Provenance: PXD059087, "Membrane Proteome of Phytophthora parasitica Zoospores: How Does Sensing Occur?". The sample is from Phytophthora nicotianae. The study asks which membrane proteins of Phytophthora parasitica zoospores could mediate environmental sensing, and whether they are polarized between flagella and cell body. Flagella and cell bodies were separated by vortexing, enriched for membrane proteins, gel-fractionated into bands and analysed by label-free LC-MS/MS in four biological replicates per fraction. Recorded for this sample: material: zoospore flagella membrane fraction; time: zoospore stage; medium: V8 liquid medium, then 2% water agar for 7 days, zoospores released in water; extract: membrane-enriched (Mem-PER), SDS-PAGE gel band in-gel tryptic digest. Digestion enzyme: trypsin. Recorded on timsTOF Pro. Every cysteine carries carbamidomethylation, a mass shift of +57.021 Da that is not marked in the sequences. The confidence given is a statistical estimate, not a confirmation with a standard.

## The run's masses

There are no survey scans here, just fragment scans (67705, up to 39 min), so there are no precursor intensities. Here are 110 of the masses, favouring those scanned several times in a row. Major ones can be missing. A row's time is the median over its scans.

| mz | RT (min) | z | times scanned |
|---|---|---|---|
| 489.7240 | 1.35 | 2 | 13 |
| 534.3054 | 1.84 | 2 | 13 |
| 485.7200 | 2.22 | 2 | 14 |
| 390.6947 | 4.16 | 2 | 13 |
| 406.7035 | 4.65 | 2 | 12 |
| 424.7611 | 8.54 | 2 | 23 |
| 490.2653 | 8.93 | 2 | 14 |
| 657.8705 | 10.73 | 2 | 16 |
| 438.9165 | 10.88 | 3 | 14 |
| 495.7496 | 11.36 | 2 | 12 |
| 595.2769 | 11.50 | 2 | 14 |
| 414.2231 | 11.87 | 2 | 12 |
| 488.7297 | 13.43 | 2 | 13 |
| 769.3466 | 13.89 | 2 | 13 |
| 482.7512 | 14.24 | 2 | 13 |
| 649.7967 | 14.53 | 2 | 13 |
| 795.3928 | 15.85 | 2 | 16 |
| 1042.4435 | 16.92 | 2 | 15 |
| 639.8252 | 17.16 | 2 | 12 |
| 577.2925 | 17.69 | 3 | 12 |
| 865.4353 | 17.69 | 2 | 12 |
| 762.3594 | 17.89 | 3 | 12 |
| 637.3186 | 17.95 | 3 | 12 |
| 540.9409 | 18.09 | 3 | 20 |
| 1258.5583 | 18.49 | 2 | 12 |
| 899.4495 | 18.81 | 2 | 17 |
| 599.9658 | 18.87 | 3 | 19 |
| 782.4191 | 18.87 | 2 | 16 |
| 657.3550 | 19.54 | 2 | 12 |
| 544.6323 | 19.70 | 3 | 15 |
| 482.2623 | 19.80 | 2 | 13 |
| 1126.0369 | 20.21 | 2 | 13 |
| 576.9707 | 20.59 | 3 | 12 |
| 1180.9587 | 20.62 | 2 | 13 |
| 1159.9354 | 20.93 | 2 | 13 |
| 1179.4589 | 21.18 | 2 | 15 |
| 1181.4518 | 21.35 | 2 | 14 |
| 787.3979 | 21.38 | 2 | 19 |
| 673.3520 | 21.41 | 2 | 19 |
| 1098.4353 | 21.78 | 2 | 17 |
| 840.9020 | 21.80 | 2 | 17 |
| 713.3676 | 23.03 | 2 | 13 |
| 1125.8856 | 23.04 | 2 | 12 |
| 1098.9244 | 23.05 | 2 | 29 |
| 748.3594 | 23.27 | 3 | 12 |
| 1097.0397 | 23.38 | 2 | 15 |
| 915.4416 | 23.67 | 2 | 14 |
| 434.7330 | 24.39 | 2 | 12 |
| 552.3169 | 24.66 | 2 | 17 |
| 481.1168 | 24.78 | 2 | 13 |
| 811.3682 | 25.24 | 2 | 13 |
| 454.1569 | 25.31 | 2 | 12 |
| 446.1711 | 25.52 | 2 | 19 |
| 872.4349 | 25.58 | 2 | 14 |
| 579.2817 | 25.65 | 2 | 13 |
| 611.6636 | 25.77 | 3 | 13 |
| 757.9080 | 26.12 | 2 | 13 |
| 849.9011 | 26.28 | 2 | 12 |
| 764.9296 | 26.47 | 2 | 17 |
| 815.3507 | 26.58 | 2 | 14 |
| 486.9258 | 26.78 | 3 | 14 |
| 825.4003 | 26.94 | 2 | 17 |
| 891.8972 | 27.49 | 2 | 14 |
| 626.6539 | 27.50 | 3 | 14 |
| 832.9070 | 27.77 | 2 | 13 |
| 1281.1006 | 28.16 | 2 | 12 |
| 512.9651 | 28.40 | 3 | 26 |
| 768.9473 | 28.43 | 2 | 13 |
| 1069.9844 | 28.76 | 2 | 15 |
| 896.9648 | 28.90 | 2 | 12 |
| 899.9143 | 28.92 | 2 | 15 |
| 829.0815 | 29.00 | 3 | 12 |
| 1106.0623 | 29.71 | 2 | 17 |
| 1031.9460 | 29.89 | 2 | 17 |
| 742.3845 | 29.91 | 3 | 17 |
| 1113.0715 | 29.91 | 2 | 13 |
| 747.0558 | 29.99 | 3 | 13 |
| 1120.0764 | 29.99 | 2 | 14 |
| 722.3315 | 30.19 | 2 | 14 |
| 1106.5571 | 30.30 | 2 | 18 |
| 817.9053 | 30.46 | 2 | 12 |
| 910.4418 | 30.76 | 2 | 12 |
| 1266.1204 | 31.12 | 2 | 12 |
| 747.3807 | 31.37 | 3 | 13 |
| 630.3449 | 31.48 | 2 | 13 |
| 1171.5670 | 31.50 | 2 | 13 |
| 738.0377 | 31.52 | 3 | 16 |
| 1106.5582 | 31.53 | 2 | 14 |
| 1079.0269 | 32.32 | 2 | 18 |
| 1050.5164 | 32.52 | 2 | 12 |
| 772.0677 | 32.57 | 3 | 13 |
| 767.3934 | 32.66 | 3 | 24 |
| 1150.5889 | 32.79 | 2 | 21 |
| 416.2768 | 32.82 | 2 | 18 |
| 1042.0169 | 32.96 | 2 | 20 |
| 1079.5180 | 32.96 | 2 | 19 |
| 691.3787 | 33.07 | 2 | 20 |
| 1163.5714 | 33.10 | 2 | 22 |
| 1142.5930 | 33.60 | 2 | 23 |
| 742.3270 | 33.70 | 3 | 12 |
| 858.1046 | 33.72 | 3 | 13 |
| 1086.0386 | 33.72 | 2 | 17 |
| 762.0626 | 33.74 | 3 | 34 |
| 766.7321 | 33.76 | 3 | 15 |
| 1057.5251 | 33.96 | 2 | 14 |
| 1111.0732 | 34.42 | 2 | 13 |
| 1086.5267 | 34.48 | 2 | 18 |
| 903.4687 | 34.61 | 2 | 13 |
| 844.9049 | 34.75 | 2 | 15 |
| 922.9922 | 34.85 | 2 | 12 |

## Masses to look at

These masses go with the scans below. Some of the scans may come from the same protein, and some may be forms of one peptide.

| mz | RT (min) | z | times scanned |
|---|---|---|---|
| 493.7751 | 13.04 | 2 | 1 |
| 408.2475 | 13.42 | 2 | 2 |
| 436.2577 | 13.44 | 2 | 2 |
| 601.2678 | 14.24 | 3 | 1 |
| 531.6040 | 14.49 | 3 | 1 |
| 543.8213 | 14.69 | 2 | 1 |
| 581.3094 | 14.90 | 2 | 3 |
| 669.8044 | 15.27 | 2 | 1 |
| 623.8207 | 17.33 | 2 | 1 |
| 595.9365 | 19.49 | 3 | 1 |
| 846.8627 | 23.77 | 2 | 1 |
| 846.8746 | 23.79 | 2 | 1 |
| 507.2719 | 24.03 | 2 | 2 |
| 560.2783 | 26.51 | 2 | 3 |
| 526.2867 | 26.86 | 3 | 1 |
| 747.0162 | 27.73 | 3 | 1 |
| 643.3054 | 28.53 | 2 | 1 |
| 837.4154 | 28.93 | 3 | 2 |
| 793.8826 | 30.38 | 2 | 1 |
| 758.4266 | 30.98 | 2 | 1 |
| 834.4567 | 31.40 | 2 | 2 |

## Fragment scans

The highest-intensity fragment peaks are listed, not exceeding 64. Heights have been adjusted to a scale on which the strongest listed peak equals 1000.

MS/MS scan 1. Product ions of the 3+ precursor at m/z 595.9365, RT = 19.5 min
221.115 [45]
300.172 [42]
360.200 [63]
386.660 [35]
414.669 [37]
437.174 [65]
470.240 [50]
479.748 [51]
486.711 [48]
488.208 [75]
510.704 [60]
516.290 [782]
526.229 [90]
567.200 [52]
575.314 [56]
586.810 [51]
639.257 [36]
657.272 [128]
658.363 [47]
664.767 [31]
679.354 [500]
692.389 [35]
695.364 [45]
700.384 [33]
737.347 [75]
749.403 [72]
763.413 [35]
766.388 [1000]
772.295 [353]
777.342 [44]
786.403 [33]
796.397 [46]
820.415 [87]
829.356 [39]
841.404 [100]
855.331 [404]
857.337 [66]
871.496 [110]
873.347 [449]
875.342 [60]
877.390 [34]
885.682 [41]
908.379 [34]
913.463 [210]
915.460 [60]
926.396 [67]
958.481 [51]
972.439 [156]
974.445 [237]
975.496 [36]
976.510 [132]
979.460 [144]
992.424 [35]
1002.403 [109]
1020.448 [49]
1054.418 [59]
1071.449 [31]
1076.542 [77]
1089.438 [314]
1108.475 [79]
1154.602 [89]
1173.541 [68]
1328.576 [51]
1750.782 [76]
Fragment matches: 360.200 (y3) | 516.290 (y5) | 679.354 (y6) | 766.388 (y7) | 913.463 (y8) | 526.229 (b5) | 657.272 (b6) | 772.295 (b7) | 873.347 (b8) | 437.174 (b8(2+)) | 510.704 (b9(2+)) | 639.257 (b6-H2O) | 855.331 (b8-H2O) | 1002.403 (b9-H2O) | 1089.438 (b10-H2O)
Leading candidate: HETASMDTFSYGVANR
Assignment confidence: 0.99
Source protein: Glutamine synthetase (L914_07087, W2NL14)

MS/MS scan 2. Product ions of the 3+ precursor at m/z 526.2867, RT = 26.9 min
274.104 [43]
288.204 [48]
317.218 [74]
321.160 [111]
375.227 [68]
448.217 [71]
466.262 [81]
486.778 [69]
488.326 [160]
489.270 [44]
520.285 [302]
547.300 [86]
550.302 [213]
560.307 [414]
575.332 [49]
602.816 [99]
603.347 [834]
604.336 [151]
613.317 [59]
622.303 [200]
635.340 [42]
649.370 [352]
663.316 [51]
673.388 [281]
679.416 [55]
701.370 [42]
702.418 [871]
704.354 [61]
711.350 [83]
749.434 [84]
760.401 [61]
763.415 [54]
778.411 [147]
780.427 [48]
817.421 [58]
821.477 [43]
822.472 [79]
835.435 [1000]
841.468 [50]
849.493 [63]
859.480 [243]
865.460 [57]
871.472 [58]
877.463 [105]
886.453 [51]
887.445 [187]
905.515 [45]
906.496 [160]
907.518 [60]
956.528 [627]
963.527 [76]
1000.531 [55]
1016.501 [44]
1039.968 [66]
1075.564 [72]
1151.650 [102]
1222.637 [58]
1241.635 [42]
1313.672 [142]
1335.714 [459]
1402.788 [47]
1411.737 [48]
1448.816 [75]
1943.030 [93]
Fragment matches: 317.218 (y3) | 489.270 (y5) | 560.307 (y6) | 673.388 (y7) | 859.480 (y8) | 956.528 (y9) | 547.300 (y10(2+)) | 1222.637 (y11) | 1335.714 (y12) | 1448.816 (y13) | 841.468 (y8-H2O) | 1075.564 (y10-H2O) | 602.816 (y11-H2O(2+)) | 466.262 (b4-H2O) | 701.370 (b6-NH3) | 886.453 (b7-H2O) | 887.445 (b7-NH3) | 1000.531 (b8-NH3) | 622.303 (b11-NH3(2+)) | 1313.672 (b12-H2O) | 520.285 (prec-H2O(3+))
Leading candidate: QLLEHPWIAGDAVK
Assignment confidence: 0.99
Source protein: Protein kinase domain-containing protein (AM588_10006893, A0A0W8CZT6)
Looks chimeric with: SGGFVDLTVR (2+, m/z 525.78): 488.326 (y4) | 603.347 (y5) | 702.418 (y6) | 849.493 (y7) | 963.527 (y9)

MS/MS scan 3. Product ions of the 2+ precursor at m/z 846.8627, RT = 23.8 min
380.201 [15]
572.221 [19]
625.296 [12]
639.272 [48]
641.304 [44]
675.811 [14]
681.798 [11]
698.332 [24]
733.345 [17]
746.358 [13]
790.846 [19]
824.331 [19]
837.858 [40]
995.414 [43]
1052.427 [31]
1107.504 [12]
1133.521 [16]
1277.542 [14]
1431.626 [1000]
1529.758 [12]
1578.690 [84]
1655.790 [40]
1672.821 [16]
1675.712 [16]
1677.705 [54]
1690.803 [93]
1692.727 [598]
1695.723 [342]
Fragment matches: 572.221 (y6) | 995.414 (y9) | 1052.427 (y10) | 1277.542 (y12) | 639.272 (y12(2+)) | 1431.626 (y14) | 1578.690 (y15) | 641.304 (b7) | 698.332 (b8) | 837.858 (prec-H2O(2+)) | 1692.727 (prec)
Leading candidate: GGFPGPQGPYYCGAGAH
Assignment confidence: 0.90
Source protein: Glutamine synthetase (L914_07087, W2NL14)

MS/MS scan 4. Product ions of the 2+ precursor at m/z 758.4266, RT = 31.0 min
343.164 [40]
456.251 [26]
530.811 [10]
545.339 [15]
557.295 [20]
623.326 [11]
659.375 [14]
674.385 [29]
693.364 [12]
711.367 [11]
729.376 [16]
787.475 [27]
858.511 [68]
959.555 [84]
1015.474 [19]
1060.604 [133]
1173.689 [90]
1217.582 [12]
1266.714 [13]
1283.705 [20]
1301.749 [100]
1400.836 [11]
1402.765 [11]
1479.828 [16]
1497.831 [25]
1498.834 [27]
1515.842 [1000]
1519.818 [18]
Fragment matches: 545.339 (y4) | 674.385 (y5) | 787.475 (y6) | 858.511 (y7) | 959.555 (y8) | 1060.604 (y9) | 530.811 (y9(2+)) | 1173.689 (y10) | 1301.749 (y11) | 1400.836 (y12) | 343.164 (b3) | 456.251 (b4) | 557.295 (b5) | 729.376 (b7) | 711.367 (b7-H2O) | 1515.842 (prec)
Leading candidate: DVQLTTALEELRK
Assignment confidence: 0.99
Source protein: Protein kinase domain-containing protein (AM588_10006893, A0A0W8CZT6)

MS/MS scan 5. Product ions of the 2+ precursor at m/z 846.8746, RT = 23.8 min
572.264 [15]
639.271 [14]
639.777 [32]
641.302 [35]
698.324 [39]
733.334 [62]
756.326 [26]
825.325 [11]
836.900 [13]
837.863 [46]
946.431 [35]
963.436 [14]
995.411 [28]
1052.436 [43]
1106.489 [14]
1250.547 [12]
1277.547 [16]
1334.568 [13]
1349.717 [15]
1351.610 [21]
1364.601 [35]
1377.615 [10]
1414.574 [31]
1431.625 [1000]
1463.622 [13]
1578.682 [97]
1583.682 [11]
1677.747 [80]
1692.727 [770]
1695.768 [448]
The same precursor as scan 3 and at about the same time. Shared peaks include that scan's b7, b8, y9, y10, y12, y12(2+), y14 and y15.
Fragment matches: 995.411 (y9) | 1052.436 (y10) | 1277.547 (y12) | 639.271 (y12(2+)) | 1334.568 (y13) | 1431.625 (y14) | 1578.682 (y15) | 641.302 (b7) | 698.324 (b8) | 1414.574 (y14-NH3) | 837.863 (prec-H2O(2+)) | 1692.727 (prec)
Leading candidate: GGFPGPQGPYYCGAGAH
Assignment confidence: 0.90
Source protein: Glutamine synthetase (L914_07087, W2NL14)

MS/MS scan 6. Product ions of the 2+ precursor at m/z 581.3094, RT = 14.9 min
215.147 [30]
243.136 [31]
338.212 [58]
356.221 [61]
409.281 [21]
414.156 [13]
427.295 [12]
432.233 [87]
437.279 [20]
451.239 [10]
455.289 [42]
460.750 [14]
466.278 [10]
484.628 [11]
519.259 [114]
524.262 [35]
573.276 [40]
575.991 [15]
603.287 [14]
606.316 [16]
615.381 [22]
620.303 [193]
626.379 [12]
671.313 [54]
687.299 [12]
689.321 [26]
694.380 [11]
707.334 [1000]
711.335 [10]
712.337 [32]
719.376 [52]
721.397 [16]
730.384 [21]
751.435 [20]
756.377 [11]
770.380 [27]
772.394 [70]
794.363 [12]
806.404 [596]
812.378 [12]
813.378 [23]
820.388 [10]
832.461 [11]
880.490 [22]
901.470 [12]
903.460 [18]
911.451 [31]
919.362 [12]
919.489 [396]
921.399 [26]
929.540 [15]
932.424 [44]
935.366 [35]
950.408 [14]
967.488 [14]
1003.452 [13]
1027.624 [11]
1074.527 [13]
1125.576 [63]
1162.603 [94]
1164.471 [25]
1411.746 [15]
Fragment matches: 519.259 (y5) | 620.303 (y6) | 707.334 (y7) | 806.404 (y8) | 919.489 (y9) | 243.136 (b2) | 356.221 (b3) | 455.289 (b4) | 689.321 (y7-H2O) | 901.470 (y9-H2O) | 451.239 (y9-H2O(2+)) | 338.212 (b3-H2O) | 437.279 (b4-H2O) | 427.295 (a4)
Leading candidate: EILVSTSGAER
Assignment confidence: 0.99
Source protein: Protein kinase domain-containing protein (AM588_10006893, A0A0W8CZT6)

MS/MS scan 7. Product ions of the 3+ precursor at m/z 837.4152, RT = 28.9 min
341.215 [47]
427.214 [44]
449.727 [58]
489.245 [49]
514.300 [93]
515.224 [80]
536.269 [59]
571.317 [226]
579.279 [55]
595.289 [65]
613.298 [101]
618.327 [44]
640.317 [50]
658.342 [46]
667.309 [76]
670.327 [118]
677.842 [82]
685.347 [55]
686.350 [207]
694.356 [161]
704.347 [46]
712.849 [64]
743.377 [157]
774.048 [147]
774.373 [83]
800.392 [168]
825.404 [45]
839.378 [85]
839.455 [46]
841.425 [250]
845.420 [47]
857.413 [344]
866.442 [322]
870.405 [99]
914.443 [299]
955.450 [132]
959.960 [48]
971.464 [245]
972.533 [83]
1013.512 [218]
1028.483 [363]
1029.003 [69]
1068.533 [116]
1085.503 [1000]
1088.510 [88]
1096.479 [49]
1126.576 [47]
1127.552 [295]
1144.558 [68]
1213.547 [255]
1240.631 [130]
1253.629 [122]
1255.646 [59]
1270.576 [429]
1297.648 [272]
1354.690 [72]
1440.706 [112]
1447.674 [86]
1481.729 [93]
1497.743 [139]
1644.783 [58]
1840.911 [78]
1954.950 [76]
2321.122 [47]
Fragment matches: 514.300 (y4) | 571.317 (y5) | 686.350 (y6) | 743.377 (y7) | 800.392 (y8) | 857.413 (y9) | 914.443 (y10) | 971.464 (y11) | 1028.483 (y12) | 1085.503 (y13) | 1213.547 (y15) | 1270.576 (y16) | 1440.706 (y18) | 1497.743 (y19) | 1644.783 (y20) | 1840.911 (y22) | 1954.950 (y24) | 613.298 (b8) | 670.327 (b9) | 866.442 (b11) | 1013.512 (b12) | 1127.552 (b14) | 1240.631 (b15) | 1297.648 (b16) | 1354.690 (b17) | 2321.122 (y29-NH3) | 595.289 (b8-H2O)
Leading candidate: ATPGGATGGPVFGGLGGAGGGGGGGDGPIER
Assignment confidence: 0.99
Source protein: t-SNARE coiled-coil homology domain-containing protein (AM587_10007779, A0A0W8D186)

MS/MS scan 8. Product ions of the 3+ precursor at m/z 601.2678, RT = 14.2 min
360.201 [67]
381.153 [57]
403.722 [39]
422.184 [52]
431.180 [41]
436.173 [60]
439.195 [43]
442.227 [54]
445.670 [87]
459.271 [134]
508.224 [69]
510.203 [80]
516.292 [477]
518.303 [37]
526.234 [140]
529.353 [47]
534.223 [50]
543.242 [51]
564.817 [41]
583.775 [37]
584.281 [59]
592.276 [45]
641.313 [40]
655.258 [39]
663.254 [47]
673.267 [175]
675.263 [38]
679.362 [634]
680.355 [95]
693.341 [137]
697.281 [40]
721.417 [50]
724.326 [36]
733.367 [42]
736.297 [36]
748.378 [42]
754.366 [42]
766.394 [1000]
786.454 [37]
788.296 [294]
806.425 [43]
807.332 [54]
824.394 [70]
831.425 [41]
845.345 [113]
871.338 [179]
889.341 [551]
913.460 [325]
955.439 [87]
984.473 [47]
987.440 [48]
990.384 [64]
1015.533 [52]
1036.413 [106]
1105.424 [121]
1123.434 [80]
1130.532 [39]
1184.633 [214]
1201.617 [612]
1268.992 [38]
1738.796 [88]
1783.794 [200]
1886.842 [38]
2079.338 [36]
Compared with scan 1, the neutral mass is about 15.99 Da heavier. Recurring here: scan 1's b5, y3, y5, y6, y7 and y8. Shifted by that mass: scan 1's b6 to 673.267, b7 to 788.296, b8 to 889.341.
Fragment matches: 360.201 (y3) | 459.271 (y4) | 516.292 (y5) | 679.362 (y6) | 766.394 (y7) | 913.460 (y8) | 439.195 (b4) | 526.234 (b5) | 673.267 (b6) | 788.296 (b7) | 889.341 (b8) | 1036.413 (b9) | 1123.434 (b10) | 748.378 (y7-H2O) | 508.224 (b5-H2O) | 655.258 (b6-H2O) | 871.338 (b8-H2O) | 436.173 (b8-H2O(2+)) | 1105.424 (b10-H2O) | 663.254 (b12-H2O(2+))
Leading candidate: HETASM[+15.9949]DTFSYGVANR
Assignment confidence: 0.99
Source protein: Glutamine synthetase (L914_07087, W2NL14)

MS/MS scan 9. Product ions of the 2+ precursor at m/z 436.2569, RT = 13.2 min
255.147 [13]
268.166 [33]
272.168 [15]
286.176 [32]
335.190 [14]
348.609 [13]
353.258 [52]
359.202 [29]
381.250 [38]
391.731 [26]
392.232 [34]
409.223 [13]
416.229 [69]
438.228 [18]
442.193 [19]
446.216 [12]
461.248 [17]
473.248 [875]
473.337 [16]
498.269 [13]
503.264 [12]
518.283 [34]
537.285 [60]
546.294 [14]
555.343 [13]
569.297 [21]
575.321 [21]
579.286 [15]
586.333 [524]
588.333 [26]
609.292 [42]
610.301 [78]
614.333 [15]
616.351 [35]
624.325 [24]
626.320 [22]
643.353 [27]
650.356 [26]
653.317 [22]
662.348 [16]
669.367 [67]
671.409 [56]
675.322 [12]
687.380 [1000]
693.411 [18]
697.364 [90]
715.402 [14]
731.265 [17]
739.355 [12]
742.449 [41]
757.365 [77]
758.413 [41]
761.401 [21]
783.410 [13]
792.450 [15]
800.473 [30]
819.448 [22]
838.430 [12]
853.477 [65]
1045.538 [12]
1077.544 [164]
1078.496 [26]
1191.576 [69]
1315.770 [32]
Fragment matches: 272.168 (y2) | 359.202 (y3) | 416.229 (y4) | 473.248 (y5) | 586.333 (y6) | 687.380 (y7) | 800.473 (y8) | 286.176 (b3) | 255.147 (y2-NH3) | 569.297 (y6-NH3) | 669.367 (y7-H2O) | 335.190 (y7-H2O(2+)) | 391.731 (y8-H2O(2+)) | 268.166 (b3-H2O) | 381.250 (b4-H2O)
Leading candidate: ALTLGGSPR
Assignment confidence: 0.99
Source protein: Protein kinase domain-containing protein (AM588_10006893, A0A0W8CZT6)

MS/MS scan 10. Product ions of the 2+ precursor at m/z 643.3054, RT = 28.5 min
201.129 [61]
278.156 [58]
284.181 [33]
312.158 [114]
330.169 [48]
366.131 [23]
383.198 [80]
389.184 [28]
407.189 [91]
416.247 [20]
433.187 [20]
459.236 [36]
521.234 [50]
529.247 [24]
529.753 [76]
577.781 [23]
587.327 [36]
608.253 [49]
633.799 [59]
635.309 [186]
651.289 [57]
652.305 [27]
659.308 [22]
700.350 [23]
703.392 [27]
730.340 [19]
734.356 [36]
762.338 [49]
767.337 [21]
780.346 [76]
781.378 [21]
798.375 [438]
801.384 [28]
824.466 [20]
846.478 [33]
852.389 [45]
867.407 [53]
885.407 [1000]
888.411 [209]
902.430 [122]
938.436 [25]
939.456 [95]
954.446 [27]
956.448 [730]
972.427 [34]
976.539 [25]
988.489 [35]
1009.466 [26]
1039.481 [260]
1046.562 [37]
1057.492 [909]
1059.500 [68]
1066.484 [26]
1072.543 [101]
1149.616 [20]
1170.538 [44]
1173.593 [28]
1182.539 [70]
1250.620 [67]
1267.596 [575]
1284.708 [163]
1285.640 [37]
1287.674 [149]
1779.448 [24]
Fragment matches: 278.156 (y2) | 407.189 (y3) | 635.309 (y5) | 798.375 (y6) | 885.407 (y7) | 956.448 (y8) | 1057.492 (y9) | 529.247 (y9(2+)) | 330.169 (b3) | 651.289 (b6) | 389.184 (y3-H2O) | 780.346 (y6-H2O) | 867.407 (y7-H2O) | 938.436 (y8-H2O) | 1039.481 (y9-H2O) | 312.158 (b3-H2O) | 383.198 (b4-H2O) | 366.131 (internal SYD)
Leading candidate: DLTASYDLEMK
Assignment confidence: 0.99
Source protein: t-SNARE coiled-coil homology domain-containing protein (AM587_10007779, A0A0W8D186)

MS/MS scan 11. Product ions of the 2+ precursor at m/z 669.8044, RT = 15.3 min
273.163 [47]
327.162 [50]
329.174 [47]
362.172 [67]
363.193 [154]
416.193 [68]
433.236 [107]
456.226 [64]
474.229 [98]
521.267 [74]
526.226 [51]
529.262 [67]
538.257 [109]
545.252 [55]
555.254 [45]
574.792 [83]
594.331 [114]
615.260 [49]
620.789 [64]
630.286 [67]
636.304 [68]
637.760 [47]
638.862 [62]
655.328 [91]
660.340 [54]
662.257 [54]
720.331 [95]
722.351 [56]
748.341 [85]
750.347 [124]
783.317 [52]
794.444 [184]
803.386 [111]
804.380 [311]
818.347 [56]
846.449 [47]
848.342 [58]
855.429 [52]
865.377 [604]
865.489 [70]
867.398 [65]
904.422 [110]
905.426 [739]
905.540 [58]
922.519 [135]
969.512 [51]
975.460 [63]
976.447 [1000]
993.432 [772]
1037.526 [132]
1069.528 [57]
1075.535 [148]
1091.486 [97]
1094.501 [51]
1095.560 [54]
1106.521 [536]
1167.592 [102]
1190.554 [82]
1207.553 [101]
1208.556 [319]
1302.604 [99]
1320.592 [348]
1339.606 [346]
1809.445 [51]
Fragment matches: 521.267 (y5) | 636.304 (y6) | 750.347 (y7) | 865.377 (y8) | 993.432 (y9) | 1106.521 (y10) | 1207.553 (y11) | 474.229 (b4) | 818.347 (b7) | 848.342 (y8-NH3) | 545.252 (y10-NH3(2+)) | 1190.554 (y11-NH3) | 456.226 (b4-H2O)
Leading candidate: MTLQDNDMAATK
Assignment confidence: 0.99
Source protein: t-SNARE coiled-coil homology domain-containing protein (AM587_10007779, A0A0W8D186)

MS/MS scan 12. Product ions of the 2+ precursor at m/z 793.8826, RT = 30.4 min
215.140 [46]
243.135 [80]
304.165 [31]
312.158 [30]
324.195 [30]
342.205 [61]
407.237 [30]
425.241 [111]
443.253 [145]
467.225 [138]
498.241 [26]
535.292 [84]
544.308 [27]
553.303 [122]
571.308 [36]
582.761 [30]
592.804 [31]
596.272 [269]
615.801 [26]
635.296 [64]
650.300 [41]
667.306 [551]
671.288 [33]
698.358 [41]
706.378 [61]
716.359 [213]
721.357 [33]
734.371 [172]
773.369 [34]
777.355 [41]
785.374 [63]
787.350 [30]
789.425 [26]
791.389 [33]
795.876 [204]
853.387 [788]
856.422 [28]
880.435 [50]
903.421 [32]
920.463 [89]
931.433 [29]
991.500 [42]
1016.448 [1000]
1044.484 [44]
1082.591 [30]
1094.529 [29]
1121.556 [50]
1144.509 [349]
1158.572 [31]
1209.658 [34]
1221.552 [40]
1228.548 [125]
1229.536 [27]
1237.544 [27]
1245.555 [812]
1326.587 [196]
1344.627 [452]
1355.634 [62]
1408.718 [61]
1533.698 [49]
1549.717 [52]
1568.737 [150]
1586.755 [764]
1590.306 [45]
Fragment matches: 304.165 (y2) | 467.225 (y3) | 596.272 (y4) | 667.306 (y5) | 853.387 (y6) | 1016.448 (y7) | 1144.509 (y8) | 1245.555 (y9) | 1344.627 (y10) | 243.135 (b2) | 342.205 (b3) | 443.253 (b4) | 571.308 (b5) | 734.371 (b6) | 920.463 (b7) | 991.500 (b8) | 1228.548 (y9-NH3) | 324.195 (b3-H2O) | 425.241 (b4-H2O) | 553.303 (b5-H2O) | 716.359 (b6-H2O) | 903.421 (b7-NH3) | 215.140 (a2) | 706.378 (a6) | 785.374 (prec-NH3(2+)) | 1586.755 (prec)
Leading candidate: EIVTQYWAEYER
Assignment confidence: 0.99
Source protein: t-SNARE coiled-coil homology domain-containing protein (AM587_10007779, A0A0W8D186)

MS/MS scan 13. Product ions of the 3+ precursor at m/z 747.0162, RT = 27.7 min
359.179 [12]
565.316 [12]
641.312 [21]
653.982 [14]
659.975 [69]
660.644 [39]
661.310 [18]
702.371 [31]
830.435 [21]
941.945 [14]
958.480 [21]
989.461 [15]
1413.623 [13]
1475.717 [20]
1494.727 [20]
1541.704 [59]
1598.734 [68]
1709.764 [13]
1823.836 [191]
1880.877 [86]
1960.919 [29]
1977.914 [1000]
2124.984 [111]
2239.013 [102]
Relative to scan 5, the neutral mass is about 546.29 Da heavier. Shared peaks include scan 5's b7. Shifted by that mass: that scan's y9 to 1541.704 (y14 here), y10 to 1598.734 (y15 here), y12 to 1823.836 (y17 here), y13 to 1880.877 (y18 here), y14 to 1977.914 (y19 here).
Fragment matches: 565.316 (y5) | 702.371 (y6) | 830.435 (y8) | 958.480 (y10) | 1541.704 (y14) | 1598.734 (y15) | 1823.836 (y17) | 1880.877 (y18) | 1977.914 (y19) | 989.461 (y19(2+)) | 659.975 (y19(3+)) | 2124.984 (y20) | 359.179 (b4) | 641.312 (b7) | 1709.764 (y16-NH3) | 1960.919 (y19-NH3)
Leading candidate: GGFPGPQGPYYCGAGAHSVFGR
Assignment confidence: 0.90
Source protein: Glutamine synthetase (L914_07087, W2NL14)

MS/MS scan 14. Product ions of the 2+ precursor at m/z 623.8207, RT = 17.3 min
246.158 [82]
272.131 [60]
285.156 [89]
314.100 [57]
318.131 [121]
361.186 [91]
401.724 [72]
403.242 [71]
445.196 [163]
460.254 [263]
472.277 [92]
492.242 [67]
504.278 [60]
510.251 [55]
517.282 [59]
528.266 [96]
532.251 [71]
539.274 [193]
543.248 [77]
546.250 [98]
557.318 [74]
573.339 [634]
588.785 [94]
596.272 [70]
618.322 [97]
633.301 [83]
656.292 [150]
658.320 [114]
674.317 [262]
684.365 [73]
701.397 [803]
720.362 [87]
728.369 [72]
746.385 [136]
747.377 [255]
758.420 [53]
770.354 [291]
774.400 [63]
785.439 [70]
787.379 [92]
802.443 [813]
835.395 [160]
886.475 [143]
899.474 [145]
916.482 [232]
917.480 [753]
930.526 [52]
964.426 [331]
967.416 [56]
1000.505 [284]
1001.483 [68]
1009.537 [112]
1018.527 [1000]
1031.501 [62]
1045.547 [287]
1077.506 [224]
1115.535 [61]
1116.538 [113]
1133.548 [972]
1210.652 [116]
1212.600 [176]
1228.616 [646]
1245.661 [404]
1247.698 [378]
Fragment matches: 246.158 (y2) | 361.186 (y3) | 460.254 (y4) | 573.339 (y5) | 701.397 (y6) | 802.443 (y7) | 401.724 (y7(2+)) | 917.480 (y8) | 1018.527 (y9) | 1133.548 (y10) | 445.196 (b4) | 546.250 (b5) | 787.379 (b7) | 1001.483 (b9) | 684.365 (y6-NH3) | 899.474 (y8-H2O) | 1000.505 (y9-H2O) | 1115.535 (y10-H2O) | 1116.538 (y10-NH3) | 656.292 (b6-H2O) | 770.354 (b7-NH3) | 318.131 (internal TDT)
Leading candidate: IDTDTQIVDAR
Assignment confidence: 0.99
Source protein: Sulfurtransferase (AM587_10006946, A0A0W8DYQ0)

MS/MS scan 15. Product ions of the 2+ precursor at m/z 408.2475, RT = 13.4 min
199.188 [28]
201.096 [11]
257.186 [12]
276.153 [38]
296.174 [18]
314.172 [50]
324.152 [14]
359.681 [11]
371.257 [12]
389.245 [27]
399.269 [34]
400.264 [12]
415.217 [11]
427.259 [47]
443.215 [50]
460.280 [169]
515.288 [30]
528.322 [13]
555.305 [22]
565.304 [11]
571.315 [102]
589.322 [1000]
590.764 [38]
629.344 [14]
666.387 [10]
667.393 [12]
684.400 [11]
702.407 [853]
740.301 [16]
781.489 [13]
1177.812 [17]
Fragment matches: 276.153 (y2) | 389.245 (y3) | 460.280 (y4) | 589.322 (y5) | 702.407 (y6) | 427.259 (b4) | 571.315 (y5-H2O) | 684.400 (y6-H2O) | 314.172 (internal IEA) | 443.215 (internal EAIE)
Leading candidate: IIEAIEK
Assignment confidence: 0.98
Source protein: Glutamine synthetase (L914_07087, W2NL14)

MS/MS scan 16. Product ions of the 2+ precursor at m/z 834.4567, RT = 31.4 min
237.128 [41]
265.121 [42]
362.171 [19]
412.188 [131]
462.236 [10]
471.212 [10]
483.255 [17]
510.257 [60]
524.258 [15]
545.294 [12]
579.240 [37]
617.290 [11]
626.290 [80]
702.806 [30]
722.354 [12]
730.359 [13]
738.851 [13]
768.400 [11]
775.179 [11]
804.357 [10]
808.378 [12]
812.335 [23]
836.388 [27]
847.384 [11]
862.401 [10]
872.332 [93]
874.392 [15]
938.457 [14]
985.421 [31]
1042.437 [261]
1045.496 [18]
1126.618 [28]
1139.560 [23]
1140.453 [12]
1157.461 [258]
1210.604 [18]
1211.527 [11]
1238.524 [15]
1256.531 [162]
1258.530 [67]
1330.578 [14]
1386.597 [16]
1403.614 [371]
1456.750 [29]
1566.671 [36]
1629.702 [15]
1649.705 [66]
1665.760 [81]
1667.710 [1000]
Fragment matches: no ion series assigned
Leading candidate: unidentified

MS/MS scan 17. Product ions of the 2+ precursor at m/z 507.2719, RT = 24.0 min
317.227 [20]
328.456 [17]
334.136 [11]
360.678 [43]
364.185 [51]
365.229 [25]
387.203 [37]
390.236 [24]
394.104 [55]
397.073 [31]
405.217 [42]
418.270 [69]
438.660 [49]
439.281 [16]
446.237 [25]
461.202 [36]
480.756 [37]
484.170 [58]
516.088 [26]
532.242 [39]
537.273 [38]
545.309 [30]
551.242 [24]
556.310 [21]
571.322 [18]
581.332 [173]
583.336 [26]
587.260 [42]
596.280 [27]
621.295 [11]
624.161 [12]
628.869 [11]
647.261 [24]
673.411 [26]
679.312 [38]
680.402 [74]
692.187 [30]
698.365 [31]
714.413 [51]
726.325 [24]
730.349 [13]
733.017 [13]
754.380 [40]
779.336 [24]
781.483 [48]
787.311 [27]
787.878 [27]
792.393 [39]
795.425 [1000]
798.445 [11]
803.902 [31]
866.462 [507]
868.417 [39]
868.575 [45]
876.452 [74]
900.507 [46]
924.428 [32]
Fragment matches: 418.270 (y4) | 581.332 (y5) | 680.402 (y6) | 795.425 (y7) | 866.462 (y8) | 334.136 (b3) | 596.280 (b5) | 679.312 (b6-H2O) | 792.393 (b7-H2O)
Leading candidate: FADVYTLGK
Assignment confidence: 0.99
Source protein: Protein kinase domain-containing protein (AM588_10006893, A0A0W8CZT6)

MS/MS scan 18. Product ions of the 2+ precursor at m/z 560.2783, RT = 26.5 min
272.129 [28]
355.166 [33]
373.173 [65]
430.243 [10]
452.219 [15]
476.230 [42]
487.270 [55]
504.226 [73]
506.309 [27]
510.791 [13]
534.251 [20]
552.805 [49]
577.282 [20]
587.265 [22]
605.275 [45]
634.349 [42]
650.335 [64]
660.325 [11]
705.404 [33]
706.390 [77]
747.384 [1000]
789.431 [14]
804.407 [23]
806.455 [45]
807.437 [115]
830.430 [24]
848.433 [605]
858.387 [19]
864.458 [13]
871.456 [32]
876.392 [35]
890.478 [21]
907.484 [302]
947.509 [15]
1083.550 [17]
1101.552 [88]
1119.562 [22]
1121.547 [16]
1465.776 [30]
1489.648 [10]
Fragment matches: 430.243 (y3) | 487.270 (y4) | 650.335 (y5) | 747.384 (y6) | 848.433 (y7) | 947.509 (y8) | 272.129 (b3) | 373.173 (b4) | 876.392 (b8) | 830.430 (y7-H2O) | 355.166 (b4-H2O) | 452.219 (b5-H2O) | 858.387 (b8-H2O) | 504.226 (internal PYGW)
Leading candidate: DGVTPYGWPK
Assignment confidence: 0.99
Source protein: Glutamine synthetase (L914_07087, W2NL14)

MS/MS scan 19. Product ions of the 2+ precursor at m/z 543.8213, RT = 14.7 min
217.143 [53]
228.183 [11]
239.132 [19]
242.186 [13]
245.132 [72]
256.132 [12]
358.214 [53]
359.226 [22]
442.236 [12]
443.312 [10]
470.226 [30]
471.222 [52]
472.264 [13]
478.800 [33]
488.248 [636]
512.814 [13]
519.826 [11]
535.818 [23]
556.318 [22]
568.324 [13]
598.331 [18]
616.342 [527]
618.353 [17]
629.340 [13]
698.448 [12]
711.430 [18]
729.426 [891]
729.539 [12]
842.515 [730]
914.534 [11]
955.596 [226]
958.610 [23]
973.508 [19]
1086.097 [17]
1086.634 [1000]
Fragment matches: 488.248 (y4) | 616.342 (y5) | 729.426 (y6) | 842.515 (y7) | 955.596 (y8) | 245.132 (b2) | 358.214 (b3) | 471.222 (y4-NH3) | 598.331 (y5-H2O) | 1086.634 (prec) | 242.186 (internal LK)
Leading candidate: MLILKPSER
Assignment confidence: 0.99
Source protein: Protein kinase domain-containing protein (AM588_10006893, A0A0W8CZT6)

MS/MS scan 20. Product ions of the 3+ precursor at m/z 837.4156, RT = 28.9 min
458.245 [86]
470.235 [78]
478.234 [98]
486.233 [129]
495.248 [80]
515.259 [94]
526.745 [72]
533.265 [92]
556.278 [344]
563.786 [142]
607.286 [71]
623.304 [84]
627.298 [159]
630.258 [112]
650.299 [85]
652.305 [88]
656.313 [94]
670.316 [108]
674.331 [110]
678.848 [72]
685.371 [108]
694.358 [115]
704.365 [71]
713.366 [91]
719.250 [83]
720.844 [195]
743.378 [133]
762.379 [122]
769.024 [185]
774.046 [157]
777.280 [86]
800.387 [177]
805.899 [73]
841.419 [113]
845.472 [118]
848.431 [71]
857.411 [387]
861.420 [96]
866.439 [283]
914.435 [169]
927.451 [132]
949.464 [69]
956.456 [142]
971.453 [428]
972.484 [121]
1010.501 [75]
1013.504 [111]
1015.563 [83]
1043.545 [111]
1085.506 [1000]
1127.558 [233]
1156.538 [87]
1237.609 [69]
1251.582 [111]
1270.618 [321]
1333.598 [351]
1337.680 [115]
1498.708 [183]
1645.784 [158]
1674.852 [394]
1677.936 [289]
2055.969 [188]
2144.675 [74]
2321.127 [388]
Same precursor as scan 7 and at about the same time. Recurring here: that scan's b12, b14, y7, y8, y9, y10, y11 and y13.
Fragment matches: 743.378 (y7) | 800.387 (y8) | 857.411 (y9) | 914.435 (y10) | 971.453 (y11) | 486.233 (y11(2+)) | 1085.506 (y13) | 1156.538 (y14) | 607.286 (y15(2+)) | 720.844 (y18(2+)) | 949.464 (y23(2+)) | 2055.969 (y25) | 556.278 (b7) | 670.316 (b9) | 866.439 (b11) | 1013.504 (b12) | 1127.558 (b14) | 2321.127 (y29-NH3) | 652.305 (b9-H2O) | 848.431 (b11-H2O)
Leading candidate: ATPGGATGGPVFGGLGGAGGGGGGGDGPIER
Assignment confidence: 0.99
Source protein: t-SNARE coiled-coil homology domain-containing protein (AM587_10007779, A0A0W8D186)

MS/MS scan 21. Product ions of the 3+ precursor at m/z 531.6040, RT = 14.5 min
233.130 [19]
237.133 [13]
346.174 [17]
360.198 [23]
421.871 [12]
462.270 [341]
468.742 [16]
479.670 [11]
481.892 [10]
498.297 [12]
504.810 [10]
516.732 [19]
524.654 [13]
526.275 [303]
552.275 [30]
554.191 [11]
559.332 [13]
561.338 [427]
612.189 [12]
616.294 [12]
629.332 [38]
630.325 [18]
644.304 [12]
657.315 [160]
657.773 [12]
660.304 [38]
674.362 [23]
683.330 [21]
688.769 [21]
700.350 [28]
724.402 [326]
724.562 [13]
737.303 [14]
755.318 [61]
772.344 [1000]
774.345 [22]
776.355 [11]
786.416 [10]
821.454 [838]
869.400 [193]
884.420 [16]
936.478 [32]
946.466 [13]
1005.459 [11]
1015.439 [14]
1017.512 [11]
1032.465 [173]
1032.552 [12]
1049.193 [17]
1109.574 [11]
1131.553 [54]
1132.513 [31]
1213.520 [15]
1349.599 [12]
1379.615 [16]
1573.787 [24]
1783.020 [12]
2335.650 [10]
Fragment matches: 462.270 (y4) | 561.338 (y5) | 724.402 (y6) | 821.454 (y7) | 936.478 (y8) | 468.742 (y8(2+)) | 526.275 (b5) | 657.315 (b6) | 772.344 (b7) | 869.400 (b8) | 1032.465 (b9) | 516.732 (b9(2+)) | 346.174 (y3-NH3) | 237.133 (b2-NH3) | 755.318 (b7-NH3) | 1015.439 (b9-NH3)
Leading candidate: RPASNMDPYVVTSR
Assignment confidence: 0.90
Source protein: Glutamine synthetase (L914_07087, W2NL14)

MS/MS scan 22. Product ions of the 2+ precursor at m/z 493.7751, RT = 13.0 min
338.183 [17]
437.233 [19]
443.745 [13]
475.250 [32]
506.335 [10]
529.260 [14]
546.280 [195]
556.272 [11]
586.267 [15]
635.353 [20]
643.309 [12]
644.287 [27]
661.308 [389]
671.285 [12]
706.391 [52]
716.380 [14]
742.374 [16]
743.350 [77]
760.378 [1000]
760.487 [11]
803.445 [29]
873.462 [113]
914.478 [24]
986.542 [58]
Fragment matches: 338.183 (y2) | 546.280 (y4) | 661.308 (y5) | 760.378 (y6) | 873.462 (y7) | 437.233 (y7(2+)) | 529.260 (y4-NH3) | 644.287 (y5-NH3) | 742.374 (y6-H2O) | 743.350 (y6-NH3) | 986.542 (prec)
Leading candidate: LIVDAHYR
Assignment confidence: 0.99
Source protein: Glutamine synthetase (L914_07087, W2NL14)

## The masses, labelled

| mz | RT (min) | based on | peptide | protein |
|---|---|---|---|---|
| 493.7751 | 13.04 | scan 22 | LIVDAHYR | Glutamine synthetase (W2NL14) |
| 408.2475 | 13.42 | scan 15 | IIEAIEK | Glutamine synthetase (W2NL14) |
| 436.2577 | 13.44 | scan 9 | ALTLGGSPR | Protein kinase domain-containing protein (A0A0W8CZT6) |
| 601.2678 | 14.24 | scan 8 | HETASM[+15.9949]DTFSYGVANR | Glutamine synthetase (W2NL14) |
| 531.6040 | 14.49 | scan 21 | RPASNMDPYVVTSR | Glutamine synthetase (W2NL14) |
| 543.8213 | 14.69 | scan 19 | MLILKPSER | Protein kinase domain-containing protein (A0A0W8CZT6) |
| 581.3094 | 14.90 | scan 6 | EILVSTSGAER | Protein kinase domain-containing protein (A0A0W8CZT6) |
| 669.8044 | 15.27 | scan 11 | MTLQDNDMAATK | t-SNARE coiled-coil homology domain-containing protein (A0A0W8D186) |
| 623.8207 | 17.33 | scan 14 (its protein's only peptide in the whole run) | IDTDTQIVDAR | Sulfurtransferase (A0A0W8DYQ0) (rests on one peptide) |
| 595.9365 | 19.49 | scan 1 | HETASMDTFSYGVANR | Glutamine synthetase (W2NL14) |
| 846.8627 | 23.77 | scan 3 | GGFPGPQGPYYCGAGAH | Glutamine synthetase (W2NL14) |
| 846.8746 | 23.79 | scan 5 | GGFPGPQGPYYCGAGAH | Glutamine synthetase (W2NL14) |
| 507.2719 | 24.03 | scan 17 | FADVYTLGK | Protein kinase domain-containing protein (A0A0W8CZT6) |
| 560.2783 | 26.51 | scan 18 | DGVTPYGWPK | Glutamine synthetase (W2NL14) |
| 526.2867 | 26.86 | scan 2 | QLLEHPWIAGDAVK | Protein kinase domain-containing protein (A0A0W8CZT6) |
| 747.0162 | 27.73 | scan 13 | GGFPGPQGPYYCGAGAHSVFGR | Glutamine synthetase (W2NL14) |
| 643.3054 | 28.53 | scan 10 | DLTASYDLEMK | t-SNARE coiled-coil homology domain-containing protein (A0A0W8D186) |
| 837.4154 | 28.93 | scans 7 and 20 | ATPGGATGGPVFGGLGGAGGGGGGGDGPIER | t-SNARE coiled-coil homology domain-containing protein (A0A0W8D186) |
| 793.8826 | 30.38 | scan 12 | EIVTQYWAEYER | t-SNARE coiled-coil homology domain-containing protein (A0A0W8D186) |
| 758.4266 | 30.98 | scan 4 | DVQLTTALEELRK | Protein kinase domain-containing protein (A0A0W8CZT6) |
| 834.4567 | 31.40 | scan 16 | no label | - |

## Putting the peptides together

- Scans 1, 3, 5, 8, 13, 15, 18, 21 and 22: 7 peptides of Glutamine synthetase (L914_07087, W2NL14). These scans cover residues 261-300, 389-395, 419-434 and 456-469 of its 479 residues.
- Scans 2, 4, 6, 9, 17 and 19: 6 peptides of Protein kinase domain-containing protein (AM588_10006893, A0A0W8CZT6). These scans cover residues 85-95, 122-130, 365-373, 378-404 and 427-435 of its 472 residues.
- Scans 7, 10, 11, 12 and 20: 4 peptides of t-SNARE coiled-coil homology domain-containing protein (AM587_10007779, A0A0W8D186). These scans cover residues 52-63, 91-101, 117-128 and 167-197 of its 307 residues.